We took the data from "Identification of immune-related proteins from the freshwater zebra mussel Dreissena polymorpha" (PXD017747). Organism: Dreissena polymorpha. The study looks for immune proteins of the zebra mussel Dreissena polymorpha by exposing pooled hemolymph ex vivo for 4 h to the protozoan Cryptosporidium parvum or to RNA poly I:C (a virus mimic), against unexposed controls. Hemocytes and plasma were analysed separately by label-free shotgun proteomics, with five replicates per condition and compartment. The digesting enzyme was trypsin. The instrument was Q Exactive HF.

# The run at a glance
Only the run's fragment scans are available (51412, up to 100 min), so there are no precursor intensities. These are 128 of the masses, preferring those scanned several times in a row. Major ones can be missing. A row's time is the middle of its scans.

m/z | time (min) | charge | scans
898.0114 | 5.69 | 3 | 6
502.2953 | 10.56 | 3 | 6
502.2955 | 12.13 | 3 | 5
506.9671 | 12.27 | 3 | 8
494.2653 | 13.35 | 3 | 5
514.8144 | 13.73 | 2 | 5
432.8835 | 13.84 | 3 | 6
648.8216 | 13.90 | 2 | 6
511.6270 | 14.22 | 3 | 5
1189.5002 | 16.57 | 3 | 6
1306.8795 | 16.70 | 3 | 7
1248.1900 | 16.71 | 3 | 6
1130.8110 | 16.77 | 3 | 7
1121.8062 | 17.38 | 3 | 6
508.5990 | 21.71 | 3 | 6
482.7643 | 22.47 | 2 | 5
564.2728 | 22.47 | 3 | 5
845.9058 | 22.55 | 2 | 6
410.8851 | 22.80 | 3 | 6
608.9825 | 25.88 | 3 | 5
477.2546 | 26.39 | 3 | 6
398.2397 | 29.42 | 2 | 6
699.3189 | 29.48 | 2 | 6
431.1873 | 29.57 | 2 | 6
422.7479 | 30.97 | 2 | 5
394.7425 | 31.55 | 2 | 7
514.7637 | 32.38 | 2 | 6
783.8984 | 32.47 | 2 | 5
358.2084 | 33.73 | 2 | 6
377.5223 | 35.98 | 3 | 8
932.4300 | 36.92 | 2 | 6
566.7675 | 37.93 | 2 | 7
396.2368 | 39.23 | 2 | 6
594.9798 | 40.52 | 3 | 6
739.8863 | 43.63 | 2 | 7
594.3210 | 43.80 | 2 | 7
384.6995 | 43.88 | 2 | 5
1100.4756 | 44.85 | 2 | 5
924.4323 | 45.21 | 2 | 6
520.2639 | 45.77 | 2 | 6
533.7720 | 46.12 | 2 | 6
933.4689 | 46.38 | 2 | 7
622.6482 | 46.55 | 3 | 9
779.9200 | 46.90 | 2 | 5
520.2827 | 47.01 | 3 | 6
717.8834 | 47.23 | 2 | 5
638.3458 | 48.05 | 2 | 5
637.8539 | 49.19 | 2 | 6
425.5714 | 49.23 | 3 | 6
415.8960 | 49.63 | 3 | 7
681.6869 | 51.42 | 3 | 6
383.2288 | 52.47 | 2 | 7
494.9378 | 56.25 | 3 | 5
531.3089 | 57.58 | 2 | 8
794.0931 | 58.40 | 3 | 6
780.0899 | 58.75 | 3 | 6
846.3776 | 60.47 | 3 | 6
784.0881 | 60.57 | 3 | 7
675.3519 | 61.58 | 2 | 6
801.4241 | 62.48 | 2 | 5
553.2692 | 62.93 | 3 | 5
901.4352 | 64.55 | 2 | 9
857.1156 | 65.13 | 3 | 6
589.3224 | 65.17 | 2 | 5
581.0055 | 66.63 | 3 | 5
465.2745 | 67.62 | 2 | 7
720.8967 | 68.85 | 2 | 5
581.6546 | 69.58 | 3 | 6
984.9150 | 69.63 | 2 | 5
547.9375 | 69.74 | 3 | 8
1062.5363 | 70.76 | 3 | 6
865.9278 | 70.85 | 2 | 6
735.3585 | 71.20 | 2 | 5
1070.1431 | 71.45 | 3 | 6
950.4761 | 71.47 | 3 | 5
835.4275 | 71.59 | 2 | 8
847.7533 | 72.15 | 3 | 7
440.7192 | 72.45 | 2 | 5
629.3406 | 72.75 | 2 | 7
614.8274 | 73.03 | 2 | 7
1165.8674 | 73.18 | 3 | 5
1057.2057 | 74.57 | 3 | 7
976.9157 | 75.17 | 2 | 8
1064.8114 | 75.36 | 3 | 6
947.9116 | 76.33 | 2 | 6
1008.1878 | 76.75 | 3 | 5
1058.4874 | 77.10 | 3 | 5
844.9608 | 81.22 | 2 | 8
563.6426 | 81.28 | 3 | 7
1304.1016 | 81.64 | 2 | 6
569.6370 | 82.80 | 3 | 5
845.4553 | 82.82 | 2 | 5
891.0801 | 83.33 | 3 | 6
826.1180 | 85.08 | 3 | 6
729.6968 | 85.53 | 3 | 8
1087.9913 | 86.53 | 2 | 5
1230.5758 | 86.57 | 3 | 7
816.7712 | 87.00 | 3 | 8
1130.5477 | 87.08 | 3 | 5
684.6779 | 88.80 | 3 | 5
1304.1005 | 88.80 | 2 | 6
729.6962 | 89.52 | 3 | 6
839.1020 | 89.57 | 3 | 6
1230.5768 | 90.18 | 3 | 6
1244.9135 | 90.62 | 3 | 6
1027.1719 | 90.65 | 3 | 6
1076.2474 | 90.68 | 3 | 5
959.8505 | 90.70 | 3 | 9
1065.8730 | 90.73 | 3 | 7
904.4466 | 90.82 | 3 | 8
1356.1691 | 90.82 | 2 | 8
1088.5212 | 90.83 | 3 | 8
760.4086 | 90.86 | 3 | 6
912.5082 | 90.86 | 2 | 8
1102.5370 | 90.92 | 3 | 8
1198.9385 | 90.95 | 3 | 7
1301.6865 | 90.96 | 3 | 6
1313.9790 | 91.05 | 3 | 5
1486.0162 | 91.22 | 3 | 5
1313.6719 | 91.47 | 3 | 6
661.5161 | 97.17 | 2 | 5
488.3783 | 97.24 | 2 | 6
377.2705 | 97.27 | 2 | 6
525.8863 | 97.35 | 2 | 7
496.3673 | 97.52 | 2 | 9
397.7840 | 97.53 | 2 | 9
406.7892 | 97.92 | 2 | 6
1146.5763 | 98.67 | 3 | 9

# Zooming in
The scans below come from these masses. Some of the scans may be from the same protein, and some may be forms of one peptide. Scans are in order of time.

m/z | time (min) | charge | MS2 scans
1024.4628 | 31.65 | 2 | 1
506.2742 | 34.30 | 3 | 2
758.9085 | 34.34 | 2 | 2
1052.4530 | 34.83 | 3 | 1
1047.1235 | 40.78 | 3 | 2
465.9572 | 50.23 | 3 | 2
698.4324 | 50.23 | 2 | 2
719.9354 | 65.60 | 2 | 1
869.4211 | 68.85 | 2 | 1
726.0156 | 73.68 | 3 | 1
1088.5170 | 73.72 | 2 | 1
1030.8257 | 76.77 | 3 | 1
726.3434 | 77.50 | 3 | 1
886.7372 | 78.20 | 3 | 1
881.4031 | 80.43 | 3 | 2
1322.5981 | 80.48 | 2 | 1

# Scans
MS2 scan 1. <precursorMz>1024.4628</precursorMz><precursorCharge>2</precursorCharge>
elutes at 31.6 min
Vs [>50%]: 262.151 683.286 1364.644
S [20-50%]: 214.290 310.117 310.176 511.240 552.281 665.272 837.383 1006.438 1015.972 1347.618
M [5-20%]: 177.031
Peak identities: y2 at 310.176; y4 at 552.281; y11 at 1364.644; y14++ at 837.383; b4 at 511.240; b6 at 683.286; y11-NH3 at 1347.618; b6-H2O at 665.272; internal HGD at 310.117
Likeliest peptide: EMLHGDPDREDVTNQYK at M+1 (prob. 90%)

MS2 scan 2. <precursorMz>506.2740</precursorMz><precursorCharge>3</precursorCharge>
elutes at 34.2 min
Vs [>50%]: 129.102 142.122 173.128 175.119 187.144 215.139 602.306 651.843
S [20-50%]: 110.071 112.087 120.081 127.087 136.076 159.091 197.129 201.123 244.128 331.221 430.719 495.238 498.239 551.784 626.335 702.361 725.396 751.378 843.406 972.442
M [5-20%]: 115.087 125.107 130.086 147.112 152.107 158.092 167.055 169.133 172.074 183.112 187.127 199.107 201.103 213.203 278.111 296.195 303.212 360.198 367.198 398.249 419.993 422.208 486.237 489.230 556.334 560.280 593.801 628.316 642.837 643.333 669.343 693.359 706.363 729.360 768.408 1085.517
Peak identities: y1 at 175.119; y2 at 331.221; y7++ at 430.719; y8++ at 495.238; y9++ at 551.784; y10++ at 602.306; y11++ at 651.843; y12++ at 702.361; b2 at 215.139; y1-NH3 at 158.092; y5-NH3 at 628.316; y6-NH3 at 729.360; y7-NH3 at 843.406; y7-NH3++ at 422.208; y8-NH3 at 972.442; y8-H2O++ at 486.237; y9-NH3 at 1085.517; y10-NH3++ at 593.801; y11-H2O++ at 642.837; y11-NH3++ at 643.333; y12-H2O++ at 693.359; b2-H2O at 197.129; b3-H2O at 296.195; a2 at 187.144; internal TV-CO at 173.128; internal TV-H2O at 183.112; internal TV at 201.123; R-NH3 immonium at 112.087
Likeliest peptide: LTVTLENTGQERR (prob. 99%)

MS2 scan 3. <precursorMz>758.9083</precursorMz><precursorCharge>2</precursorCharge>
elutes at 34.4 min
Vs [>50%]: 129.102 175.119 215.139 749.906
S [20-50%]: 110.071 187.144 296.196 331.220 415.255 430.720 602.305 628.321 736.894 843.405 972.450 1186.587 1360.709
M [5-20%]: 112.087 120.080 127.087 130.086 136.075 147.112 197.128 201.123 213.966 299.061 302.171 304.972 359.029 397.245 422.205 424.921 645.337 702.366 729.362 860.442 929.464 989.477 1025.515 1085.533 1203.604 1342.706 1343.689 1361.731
Same neutral mass as scan 2, in a different charge state and at about the same time. Shared peaks include that scan's b2, y1, y2, y7++, y10++ and y12++.
Peak identities: y1 at 175.119; y2 at 331.220; y5 at 645.337; y7 at 860.442; y7++ at 430.720; y8 at 989.477; y10 at 1203.604; y10++ at 602.305; y12++ at 702.366; b2 at 215.139; b4 at 415.255; b11 at 1186.587; b12 at 1342.706; y5-NH3 at 628.321; y6-NH3 at 729.362; y7-NH3 at 843.405; y7-NH3++ at 422.205; y8-NH3 at 972.450; y9-NH3 at 1085.533; b2-H2O at 197.128; b3-H2O at 296.196; b4-H2O at 397.245; a2 at 187.144; p-H2O++ at 749.906; internal TV at 201.123; internal TVT at 302.171; R-NH3 immonium at 112.087
Likeliest peptide: LTVTLENTGQERR (prob. 99%)

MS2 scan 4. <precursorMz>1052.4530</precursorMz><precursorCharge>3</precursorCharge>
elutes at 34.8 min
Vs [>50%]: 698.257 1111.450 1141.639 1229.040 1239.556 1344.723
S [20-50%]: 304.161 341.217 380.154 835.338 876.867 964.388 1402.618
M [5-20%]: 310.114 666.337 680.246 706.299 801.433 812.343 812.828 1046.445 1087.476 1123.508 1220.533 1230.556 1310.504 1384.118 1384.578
Peak identities: y2 at 304.161; y6 at 706.299; y7 at 835.338; y8 at 964.388; y9 at 1111.450; y10 at 1239.556; y11 at 1402.618; y20++ at 1229.040; b6 at 698.257; b11 at 1310.504; b14++ at 812.828; b15++ at 876.867; y11-H2O at 1384.578; y20-NH3++ at 1220.533; b6-H2O at 680.246; b18-NH3++ at 1087.476; p-NH3+++ at 1046.445; internal HGD at 310.114
Likeliest peptide: EMQHGDPDREDVTNQYKFEEGSEEER at M+1 (prob. 90%)

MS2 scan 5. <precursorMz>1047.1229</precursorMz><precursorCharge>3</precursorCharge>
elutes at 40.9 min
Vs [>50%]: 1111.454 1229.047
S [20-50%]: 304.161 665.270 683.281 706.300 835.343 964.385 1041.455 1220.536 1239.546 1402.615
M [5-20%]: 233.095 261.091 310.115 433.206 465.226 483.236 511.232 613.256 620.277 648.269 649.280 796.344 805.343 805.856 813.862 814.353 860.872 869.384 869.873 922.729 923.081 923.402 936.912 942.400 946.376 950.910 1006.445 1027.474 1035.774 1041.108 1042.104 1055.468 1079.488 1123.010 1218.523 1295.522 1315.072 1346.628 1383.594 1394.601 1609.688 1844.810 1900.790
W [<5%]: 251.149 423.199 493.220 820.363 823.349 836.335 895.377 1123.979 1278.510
Peak identities: y2 at 304.161; y3 at 433.206; y5 at 649.280; y6 at 706.300; y7 at 835.343; y8 at 964.385; y9 at 1111.454; y10 at 1239.546; y10++ at 620.277; y11 at 1402.615; y15 at 1844.810; y18++ at 1123.010; y20++ at 1229.047; y22++ at 1315.072; y23++ at 1383.594; y23+++ at 922.729; b2 at 261.091; b4 at 511.232; b6 at 683.281; b11 at 1295.522; b11++ at 648.269; b12 at 1394.601; b14 at 1609.688; b14++ at 805.343; b15++ at 869.384; b16 at 1900.790; b16++ at 950.910; y8-H2O at 946.376; y13-H2O++ at 813.862; y13-NH3++ at 814.353; y20-NH3++ at 1220.536; b4-H2O at 493.220; b6-H2O at 665.270; b11-NH3 at 1278.510; b14-H2O++ at 796.344; b15-NH3++ at 860.872; b16-NH3++ at 942.400; b17-NH3++ at 1006.445; b18-H2O++ at 1079.488; a2 at 233.095; a4 at 483.236; p-H2O+++ at 1041.108; p-NH3+++ at 1041.455; internal LH at 251.149; internal HGD at 310.115; internal LHGD at 423.199; internal PDRED at 613.256
Likeliest peptide: EMLHGDPDREDVTNQYKFEEGSEEER (prob. 99%)

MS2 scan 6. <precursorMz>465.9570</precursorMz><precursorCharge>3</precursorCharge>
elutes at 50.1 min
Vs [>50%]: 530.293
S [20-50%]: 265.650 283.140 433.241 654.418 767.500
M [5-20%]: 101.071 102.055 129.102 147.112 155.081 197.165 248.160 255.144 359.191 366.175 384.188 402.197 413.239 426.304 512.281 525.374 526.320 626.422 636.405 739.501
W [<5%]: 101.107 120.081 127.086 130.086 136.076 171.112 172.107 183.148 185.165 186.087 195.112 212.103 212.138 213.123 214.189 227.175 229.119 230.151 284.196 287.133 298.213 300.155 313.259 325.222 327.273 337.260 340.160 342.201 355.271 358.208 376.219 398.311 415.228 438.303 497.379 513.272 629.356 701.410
Peak identities: y1 at 147.112; y2 at 248.160; y3 at 376.219; y4 at 433.241; y5 at 530.293; y5++ at 265.650; y6 at 629.356; b3 at 355.271; b4 at 426.304; b5 at 525.374; b6 at 654.418; b7 at 767.500; y1-H2O at 129.102; y1-NH3 at 130.086; y2-H2O at 230.151; y3-H2O at 358.208; y3-NH3 at 359.191; y4-H2O at 415.228; y5-H2O at 512.281; b3-H2O at 337.260; b6-H2O at 636.405; a1 at 101.107; a2 at 214.189; a3 at 327.273; a4 at 398.311; a5 at 497.379; a6 at 626.422; a7 at 739.501; internal PG-CO at 127.086; internal PG at 155.081; internal AV at 171.112; internal GQ at 186.087; internal II at 227.175; internal VE at 229.119; internal PGQ at 283.140; internal IAV at 284.196; internal GQT at 287.133; internal IIA at 298.213; internal AVE at 300.155; internal VEL at 342.201; internal PGQT at 384.188; internal IAVE at 413.239; Q immonium at 101.071; E immonium at 102.055
Likeliest peptide: KIIAVELVPGQTK (prob. 99%)

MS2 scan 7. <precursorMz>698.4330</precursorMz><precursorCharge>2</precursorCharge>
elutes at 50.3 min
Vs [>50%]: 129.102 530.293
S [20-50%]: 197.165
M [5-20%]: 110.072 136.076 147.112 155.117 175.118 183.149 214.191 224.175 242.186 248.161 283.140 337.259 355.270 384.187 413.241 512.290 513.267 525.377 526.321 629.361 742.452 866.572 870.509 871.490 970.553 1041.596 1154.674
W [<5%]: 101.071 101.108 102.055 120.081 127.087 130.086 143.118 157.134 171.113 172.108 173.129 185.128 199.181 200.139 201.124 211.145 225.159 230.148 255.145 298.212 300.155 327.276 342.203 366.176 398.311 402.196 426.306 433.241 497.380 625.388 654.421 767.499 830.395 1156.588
Same neutral mass as scan 6, in a different charge state and at about the same time. The peaks in common include that scan's b5, b6, b7, y1, y2, y4, y5 and y6.
Peak identities: y1 at 147.112; y2 at 248.161; y4 at 433.241; y5 at 530.293; y6 at 629.361; y7 at 742.452; y8 at 871.490; y9 at 970.553; y10 at 1041.596; y11 at 1154.674; b2 at 242.186; b3 at 355.270; b4 at 426.306; b5 at 525.377; b6 at 654.421; b7 at 767.499; b8 at 866.572; b12++ at 625.388; y1-H2O at 129.102; y1-NH3 at 130.086; y2-H2O at 230.148; y5-H2O at 512.290; y5-NH3 at 513.267; b2-H2O at 224.175; b2-NH3 at 225.159; b3-H2O at 337.259; a1 at 101.108; a2 at 214.191; a3 at 327.276; a4 at 398.311; a5 at 497.380; internal AV-CO at 143.118; internal IA-CO at 157.134; internal AV at 171.113; internal IA at 185.128; internal PGQ at 283.140; internal IIA at 298.212; internal AVE at 300.155; internal VEL at 342.203; internal PGQT at 384.187; internal IAVE at 413.241; Q immonium at 101.071; E immonium at 102.055
Likeliest peptide: KIIAVELVPGQTK (prob. 99%)

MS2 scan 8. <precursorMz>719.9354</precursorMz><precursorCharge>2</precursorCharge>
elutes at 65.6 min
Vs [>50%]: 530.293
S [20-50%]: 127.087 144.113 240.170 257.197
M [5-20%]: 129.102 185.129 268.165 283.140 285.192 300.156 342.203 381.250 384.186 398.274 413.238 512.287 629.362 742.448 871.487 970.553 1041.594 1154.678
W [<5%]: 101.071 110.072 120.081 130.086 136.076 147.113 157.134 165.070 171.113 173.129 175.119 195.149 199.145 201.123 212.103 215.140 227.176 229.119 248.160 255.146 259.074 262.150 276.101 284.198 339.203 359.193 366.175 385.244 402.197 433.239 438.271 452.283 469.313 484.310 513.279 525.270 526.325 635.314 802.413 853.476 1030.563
Compared with scan 7, this peptide measures about 43.00 Da heavier. Shared peaks include that scan's y4, y5, y6, y7, y8, y9, y10 and y11. Moved by the same mass: that scan's b2 to 285.192, b3 to 398.274, b4 to 469.313.
Peak identities: y1 at 147.113; y2 at 248.160; y4 at 433.239; y5 at 530.293; y6 at 629.362; y7 at 742.448; y8 at 871.487; y9 at 970.553; y10 at 1041.594; y11 at 1154.678; b2 at 285.192; b3 at 398.274; b4 at 469.313; y1-H2O at 129.102; y1-NH3 at 130.086; y3-NH3 at 359.193; y5-H2O at 512.287; y8-H2O at 853.476; b2-NH3 at 268.165; b3-NH3 at 381.250; b4-NH3 at 452.283; a1 at 144.113; a2 at 257.197; internal IA-CO at 157.134; internal AV at 171.113; internal IA at 185.129; internal VE-CO at 201.123; internal II at 227.176; internal VE at 229.119; internal PGQ at 283.140; internal IAV at 284.198; internal AVE at 300.156; internal VEL at 342.203; internal PGQT at 384.186; internal IAVE at 413.238; Q immonium at 101.071
Likeliest peptide: K[Carbamyl]IIAVELVPGQTK (prob. 90%)

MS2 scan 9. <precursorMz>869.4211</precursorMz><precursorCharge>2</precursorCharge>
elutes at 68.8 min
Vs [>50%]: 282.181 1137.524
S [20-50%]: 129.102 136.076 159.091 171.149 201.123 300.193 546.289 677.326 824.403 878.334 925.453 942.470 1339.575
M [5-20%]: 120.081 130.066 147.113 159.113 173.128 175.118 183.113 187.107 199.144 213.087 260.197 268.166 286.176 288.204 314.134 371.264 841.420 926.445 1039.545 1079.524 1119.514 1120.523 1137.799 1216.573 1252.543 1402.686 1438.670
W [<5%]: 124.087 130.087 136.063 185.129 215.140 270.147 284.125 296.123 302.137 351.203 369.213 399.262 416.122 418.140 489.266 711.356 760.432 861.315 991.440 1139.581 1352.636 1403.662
Peak identities: y1 at 147.113; y2 at 260.197; y4 at 489.266; y5 at 546.289; y6 at 677.326; y7 at 824.403; y8 at 925.453; y10 at 1137.524; y11 at 1252.543; y12 at 1339.575; y13 at 1438.670; b2 at 201.123; b3 at 300.193; b4 at 399.262; y1-H2O at 129.102; y1-NH3 at 130.087; y10-H2O at 1119.514; b2-H2O at 183.113; b3-H2O at 282.181; a2 at 173.128; a4 at 371.264; internal SV-CO at 159.113; internal VV-CO at 171.149; internal SV at 187.107; internal VV at 199.144; internal DP at 213.087; internal SVV-H2O at 268.166; internal VSD-H2O at 284.125; internal SVV at 286.176; internal PDT-H2O at 296.123; internal VSD at 302.137; internal PDT at 314.134; internal MGND at 418.140; F immonium at 120.081
Likeliest peptide: LSVVSDPDTFMGNDIK (prob. 99%)

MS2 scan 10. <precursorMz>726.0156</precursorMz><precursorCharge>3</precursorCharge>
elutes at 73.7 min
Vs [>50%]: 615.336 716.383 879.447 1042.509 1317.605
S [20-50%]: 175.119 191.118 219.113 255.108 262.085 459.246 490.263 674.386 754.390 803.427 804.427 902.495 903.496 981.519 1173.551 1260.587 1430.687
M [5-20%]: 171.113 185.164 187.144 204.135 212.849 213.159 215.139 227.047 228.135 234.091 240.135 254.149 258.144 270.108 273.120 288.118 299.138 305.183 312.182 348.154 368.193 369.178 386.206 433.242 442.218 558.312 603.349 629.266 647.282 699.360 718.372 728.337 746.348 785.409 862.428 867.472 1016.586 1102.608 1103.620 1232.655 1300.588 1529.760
Peak identities: y1 at 175.119; y3 at 459.246; y4 at 558.312; y5 at 615.336; y6 at 716.383; y7 at 879.447; y8 at 1042.509; y9 at 1173.551; y10 at 1260.587; y11 at 1317.605; y12 at 1430.687; y13 at 1529.760; b2 at 262.085; b6 at 647.282; b7 at 746.348; y3-NH3 at 442.218; y6-NH3 at 699.360; y7-NH3 at 862.428; y11-NH3 at 1300.588; b6-H2O at 629.266; b7-H2O at 728.337; a2 at 234.091; internal LG at 171.113; internal LV-CO at 185.164; internal TL-CO at 187.144; internal LV at 213.159; internal TL at 215.139; internal LGS-H2O at 240.135; internal NGT-H2O at 255.108; internal LGS at 258.144; internal NGT at 273.120; internal NGTL at 386.206
Likeliest peptide: TC[Carbamidomethyl]NGTLVLGSMYYTGVFHR (prob. 99%)
Probable co-eluting peptide: FAESLVEAIGGATGK (2+), giving y2 at 204.135; b2 at 219.113; y3 at 305.183; b3 at 348.154; y5 at 433.242; y6 at 490.263; y7 at 603.349; y8 at 674.386; y9 at 803.427; y10 at 902.495; y12 at 1102.608

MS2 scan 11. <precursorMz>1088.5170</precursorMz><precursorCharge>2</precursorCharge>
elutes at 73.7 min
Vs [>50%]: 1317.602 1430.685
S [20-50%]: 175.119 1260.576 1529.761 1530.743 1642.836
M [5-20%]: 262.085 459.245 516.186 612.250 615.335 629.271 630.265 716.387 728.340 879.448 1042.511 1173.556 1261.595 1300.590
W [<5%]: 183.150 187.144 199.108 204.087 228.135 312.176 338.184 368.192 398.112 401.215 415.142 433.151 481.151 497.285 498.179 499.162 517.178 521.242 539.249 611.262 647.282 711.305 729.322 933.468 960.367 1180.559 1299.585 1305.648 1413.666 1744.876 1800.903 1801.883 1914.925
Same neutral mass as scan 10, at another charge and at about the same time. Recurring here: scan 10's y6, y7, y8, y9, y10, y11, y12 and y13.
Peak identities: y1 at 175.119; y2 at 312.176; y3 at 459.245; y5 at 615.335; y6 at 716.387; y7 at 879.448; y8 at 1042.511; y9 at 1173.556; y10 at 1260.576; y11 at 1317.602; y12 at 1430.685; y13 at 1529.761; y14 at 1642.836; y16 at 1800.903; y17 at 1914.925; b2 at 262.085; b4 at 433.151; b6 at 647.282; y11-H2O at 1299.585; y11-NH3 at 1300.590; y12-NH3 at 1413.666; b4-H2O at 415.142; b5-H2O at 516.186; b5-NH3 at 517.178; b6-H2O at 629.271; b7-H2O at 728.340; b7-NH3 at 729.322
Likeliest peptide: TC[Carbamidomethyl]NGTLVLGSMYYTGVFHR (prob. 99%)

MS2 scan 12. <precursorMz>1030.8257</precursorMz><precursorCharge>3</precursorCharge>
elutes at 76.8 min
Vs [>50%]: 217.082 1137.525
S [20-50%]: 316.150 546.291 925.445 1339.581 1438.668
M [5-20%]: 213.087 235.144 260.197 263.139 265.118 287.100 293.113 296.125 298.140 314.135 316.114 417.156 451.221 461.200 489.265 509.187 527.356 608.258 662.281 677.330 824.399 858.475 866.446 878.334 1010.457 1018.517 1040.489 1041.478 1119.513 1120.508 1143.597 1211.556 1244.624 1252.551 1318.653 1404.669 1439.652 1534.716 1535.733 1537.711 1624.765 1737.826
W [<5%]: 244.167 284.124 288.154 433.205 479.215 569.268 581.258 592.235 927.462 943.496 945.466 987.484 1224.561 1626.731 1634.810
Peak identities: y2 at 260.197; y4 at 489.265; y5 at 546.291; y6 at 677.330; y7 at 824.399; y8 at 925.445; y10 at 1137.525; y10++ at 569.268; y11 at 1252.551; y12 at 1339.581; y13 at 1438.668; y14 at 1537.711; y15 at 1624.765; y16 at 1737.826; b2 at 217.082; b3 at 316.150; b4 at 479.215; b5 at 608.258; y10-H2O at 1119.513; y10-NH3 at 1120.508; b3-H2O at 298.140; b4-H2O at 461.200; b14-H2O at 1534.716; a3 at 288.154; a4 at 451.221; internal DP at 213.087; internal VY-CO at 235.144; internal VY at 263.139; internal YE-CO at 265.118; internal GND at 287.100; internal YE at 293.113; internal PDT-H2O at 296.125; internal PDT at 314.135; internal AED at 316.114; b14-H2O isotope at 1535.733
Likeliest peptide: TDVYETTAEDVKLSVVSDPDTFMGNDIK at M+1 (prob. 99%)

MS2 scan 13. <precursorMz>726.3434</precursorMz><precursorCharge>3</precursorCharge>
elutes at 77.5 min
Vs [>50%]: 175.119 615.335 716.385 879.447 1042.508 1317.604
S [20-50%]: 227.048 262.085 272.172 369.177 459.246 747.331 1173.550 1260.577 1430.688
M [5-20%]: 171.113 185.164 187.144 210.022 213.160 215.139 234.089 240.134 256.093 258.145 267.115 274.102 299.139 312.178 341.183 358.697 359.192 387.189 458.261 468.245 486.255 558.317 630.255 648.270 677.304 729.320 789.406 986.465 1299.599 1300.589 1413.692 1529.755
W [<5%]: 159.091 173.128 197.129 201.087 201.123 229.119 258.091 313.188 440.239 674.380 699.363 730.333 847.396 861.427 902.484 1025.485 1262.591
Compared with scan 10, this peptide measures about 0.98 Da heavier. Shared peaks include scan 10's y6, y7, y8, y9, y10, y11, y12 and y13. Moved by the same mass: scan 10's b6 to 648.270, b7 to 747.331.
Peak identities: y1 at 175.119; y2 at 312.178; y3 at 459.246; y4 at 558.317; y5 at 615.335; y6 at 716.385; y6++ at 358.697; y7 at 879.447; y8 at 1042.508; y9 at 1173.550; y10 at 1260.577; y11 at 1317.604; y12 at 1430.688; y13 at 1529.755; b2 at 262.085; b6 at 648.270; b7 at 747.331; y6-NH3 at 699.363; y8-NH3 at 1025.485; y11-H2O at 1299.599; b6-H2O at 630.255; b7-H2O at 729.320; b10-H2O at 986.465; a2 at 234.089; internal LG at 171.113; internal LV-CO at 185.164; internal TL-CO at 187.144; internal TL-H2O at 197.129; internal LV at 213.160; internal TL at 215.139; internal LGS-H2O at 240.134; internal N[Deamidated]GT-H2O at 256.093; internal LGS at 258.145; internal N[Deamidated]GT at 274.102; internal N[Deamidated]GTL at 387.189
Likeliest peptide: TC[Carbamidomethyl]N[Deamidated]GTLVLGSMYYTGVFHR (prob. 95%)

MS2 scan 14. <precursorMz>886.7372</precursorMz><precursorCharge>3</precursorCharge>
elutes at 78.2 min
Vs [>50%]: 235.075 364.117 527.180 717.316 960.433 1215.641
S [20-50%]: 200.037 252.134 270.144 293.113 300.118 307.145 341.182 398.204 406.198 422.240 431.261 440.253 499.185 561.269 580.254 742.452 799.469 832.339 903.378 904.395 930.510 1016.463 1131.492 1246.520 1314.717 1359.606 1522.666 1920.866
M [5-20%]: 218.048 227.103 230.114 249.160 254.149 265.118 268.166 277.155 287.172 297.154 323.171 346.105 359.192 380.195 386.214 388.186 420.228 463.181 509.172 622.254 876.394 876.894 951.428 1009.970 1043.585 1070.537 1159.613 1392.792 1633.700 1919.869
Peak identities: y2 at 307.145; y3 at 420.228; y4 at 580.254; y5 at 717.316; y6 at 832.339; y7 at 903.378; y8 at 1016.463; y9 at 1131.492; y10 at 1246.520; y11 at 1359.606; y12 at 1522.666; y14++ at 876.394; y16 at 1919.869; y16++ at 960.433; y17++ at 1009.970; b2 at 235.075; b3 at 364.117; b4 at 527.180; y13-NH3 at 1633.700; y16-H2O++ at 951.428; b3-CH4SO at 300.118; b3-H2O at 346.105; b4-CH4SO at 463.181; b4-H2O at 509.172; b5-H2O at 622.254; a4 at 499.185; internal TQ at 230.114; internal YI-CO at 249.160; internal PAT-H2O at 252.134; internal EY-CO at 265.118; internal VPA at 268.166; internal PAT at 270.144; internal YI at 277.155; internal EY at 293.113; internal EYI-H2O at 388.186; internal PATQ at 398.204; internal EYI at 406.198; internal PATQY at 561.269; y14++ isotope at 876.894; y16 isotope at 1920.866
Likeliest peptide: SM[Oxidation]EYIVPATQYLDDLADHC[Carbamidomethyl]LC[Carbamidomethyl]K (prob. 99%)

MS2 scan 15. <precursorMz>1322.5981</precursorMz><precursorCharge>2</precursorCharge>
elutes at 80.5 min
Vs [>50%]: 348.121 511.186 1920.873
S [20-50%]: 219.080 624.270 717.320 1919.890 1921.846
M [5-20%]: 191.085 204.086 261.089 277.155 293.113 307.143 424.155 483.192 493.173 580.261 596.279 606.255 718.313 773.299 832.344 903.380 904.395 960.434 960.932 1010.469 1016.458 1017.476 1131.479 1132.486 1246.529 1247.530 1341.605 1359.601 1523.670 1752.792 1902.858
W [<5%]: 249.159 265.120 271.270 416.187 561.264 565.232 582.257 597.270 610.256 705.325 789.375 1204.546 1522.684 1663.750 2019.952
Peak identities: y2 at 307.143; y4 at 580.261; y5 at 717.320; y6 at 832.344; y7 at 903.380; y8 at 1016.458; y9 at 1131.479; y10 at 1246.529; y11 at 1359.601; y12 at 1522.684; y16 at 1920.873; y16++ at 960.932; y17 at 2019.952; y17++ at 1010.469; b2 at 219.080; b3 at 348.121; b4 at 511.186; b5 at 624.270; y11-H2O at 1341.605; y16-H2O at 1902.858; y20-NH3++ at 1204.546; b4-H2O at 493.173; b5-H2O at 606.255; b6-H2O at 705.325; a2 at 191.085; a4 at 483.192; a5 at 596.279; internal YI-CO at 249.159; internal ME at 261.089; internal EY-CO at 265.120; internal YI at 277.155; internal EY at 293.113; internal MEY at 424.155; y9 isotope at 1132.486; y10 isotope at 1247.530
Likeliest peptide: SMEYIVPATQ[Deamidated]YLDDLADHC[Carbamidomethyl]LC[Carbamidomethyl]K at M+1 (prob. 75%) / SMEYIVPATQYLDDLADHC[Carbamidomethyl]LC[Carbamidomethyl]K at M+2 (prob. 15%)
Deamidation and a 13C precursor both add about 1 Da.

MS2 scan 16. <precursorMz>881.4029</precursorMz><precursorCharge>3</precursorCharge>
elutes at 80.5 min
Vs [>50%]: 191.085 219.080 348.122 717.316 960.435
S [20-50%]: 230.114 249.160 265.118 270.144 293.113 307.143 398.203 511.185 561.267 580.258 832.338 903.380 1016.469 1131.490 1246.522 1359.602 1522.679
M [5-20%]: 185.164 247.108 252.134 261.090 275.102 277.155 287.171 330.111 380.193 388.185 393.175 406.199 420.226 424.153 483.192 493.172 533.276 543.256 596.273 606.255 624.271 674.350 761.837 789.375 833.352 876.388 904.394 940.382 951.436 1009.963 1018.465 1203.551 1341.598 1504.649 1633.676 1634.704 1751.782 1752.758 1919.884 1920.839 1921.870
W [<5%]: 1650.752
Relative to scan 14, this peptide measures about 16.00 Da lighter. Shared peaks include that scan's y8, y9, y10, y11, y12, y14++, y16++ and y17++. Moved by the same mass: that scan's b3 to 348.122, b4 to 511.185.
Peak identities: y2 at 307.143; y3 at 420.226; y4 at 580.258; y5 at 717.316; y6 at 832.338; y7 at 903.380; y8 at 1016.469; y9 at 1131.490; y10 at 1246.522; y11 at 1359.602; y12 at 1522.679; y12++ at 761.837; y14 at 1751.782; y14++ at 876.388; y16++ at 960.435; y17++ at 1009.963; b2 at 219.080; b3 at 348.122; b4 at 511.185; b5 at 624.271; y11-H2O at 1341.598; y12-H2O at 1504.649; y16-H2O++ at 951.436; y20-H2O++ at 1203.551; b3-H2O at 330.111; b4-H2O at 493.172; b5-H2O at 606.255; a2 at 191.085; a4 at 483.192; a5 at 596.273; internal TQ at 230.114; internal YI-CO at 249.160; internal PAT-H2O at 252.134; internal ME at 261.090; internal EY-CO at 265.118; internal PAT at 270.144; internal EY-H2O at 275.102; internal YI at 277.155; internal EY at 293.113; internal EYI-H2O at 388.185; internal TQY at 393.175; internal PATQ at 398.203; internal EYI at 406.199; internal MEY at 424.153; internal PATQY at 561.267; internal PATQYL at 674.350
Likeliest peptide: SMEYIVPATQYLDDLADHC[Carbamidomethyl]LC[Carbamidomethyl]K (prob. 99%)

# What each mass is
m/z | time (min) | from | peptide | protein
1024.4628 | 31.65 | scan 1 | EMLHGDPDREDVTNQYK at M+1 | Transglutaminase-like domain-containing protein (A0A9D4DXB5)
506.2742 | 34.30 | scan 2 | LTVTLENTGQERR | Transglutaminase-like domain-containing protein (A0A9D4DXB5)
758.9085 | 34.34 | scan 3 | LTVTLENTGQERR | Transglutaminase-like domain-containing protein (A0A9D4DXB5)
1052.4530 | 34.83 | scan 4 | EMQHGDPDREDVTNQYKFEEGSEEER at M+1 | -
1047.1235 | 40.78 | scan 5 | EMLHGDPDREDVTNQYKFEEGSEEER | Transglutaminase-like domain-containing protein (A0A9D4DXB5)
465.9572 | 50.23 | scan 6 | KIIAVELVPGQTK | Transglutaminase-like domain-containing protein (A0A9D4DXB5)
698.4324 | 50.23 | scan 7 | KIIAVELVPGQTK | Transglutaminase-like domain-containing protein (A0A9D4DXB5)
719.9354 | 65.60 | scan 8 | K[Carbamyl]IIAVELVPGQTK | Transglutaminase-like domain-containing protein (A0A9D4DXB5)
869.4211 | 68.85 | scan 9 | LSVVSDPDTFMGNDIK | Transglutaminase-like domain-containing protein (A0A9D4DXB5)
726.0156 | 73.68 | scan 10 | TC[Carbamidomethyl]NGTLVLGSMYYTGVFHR | Transglutaminase-like domain-containing protein (A0A9D4DXB5)
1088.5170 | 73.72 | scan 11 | TC[Carbamidomethyl]NGTLVLGSMYYTGVFHR | Transglutaminase-like domain-containing protein (A0A9D4DXB5)
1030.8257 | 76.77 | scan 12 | TDVYETTAEDVKLSVVSDPDTFMGNDIK at M+1 | Transglutaminase-like domain-containing protein (A0A9D4DXB5)
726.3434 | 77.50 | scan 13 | TC[Carbamidomethyl]N[Deamidated]GTLVLGSMYYTGVFHR | Transglutaminase-like domain-containing protein (A0A9D4DXB5)
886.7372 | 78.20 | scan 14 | SM[Oxidation]EYIVPATQYLDDLADHC[Carbamidomethyl]LC[Carbamidomethyl]K | Transglutaminase-like domain-containing protein (A0A9D4DXB5)
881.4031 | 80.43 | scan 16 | SMEYIVPATQYLDDLADHC[Carbamidomethyl]LC[Carbamidomethyl]K | Transglutaminase-like domain-containing protein (A0A9D4DXB5)
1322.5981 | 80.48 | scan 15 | SMEYIVPATQ[Deamidated]YLDDLADHC[Carbamidomethyl]LC[Carbamidomethyl]K at M+1 (uncertain) | Transglutaminase-like domain-containing protein (A0A9D4DXB5)

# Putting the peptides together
- Scans 1, 2, 3, 5, 6, 7, 8, 9, 10, 11, 12, 13, 14, 15 and 16: 8 peptides of Transglutaminase-like domain-containing protein (DPMN_169876, A0A9D4DXB5). These scans cover residues 513-538, 551-610 and 616-650 of its 771 residues.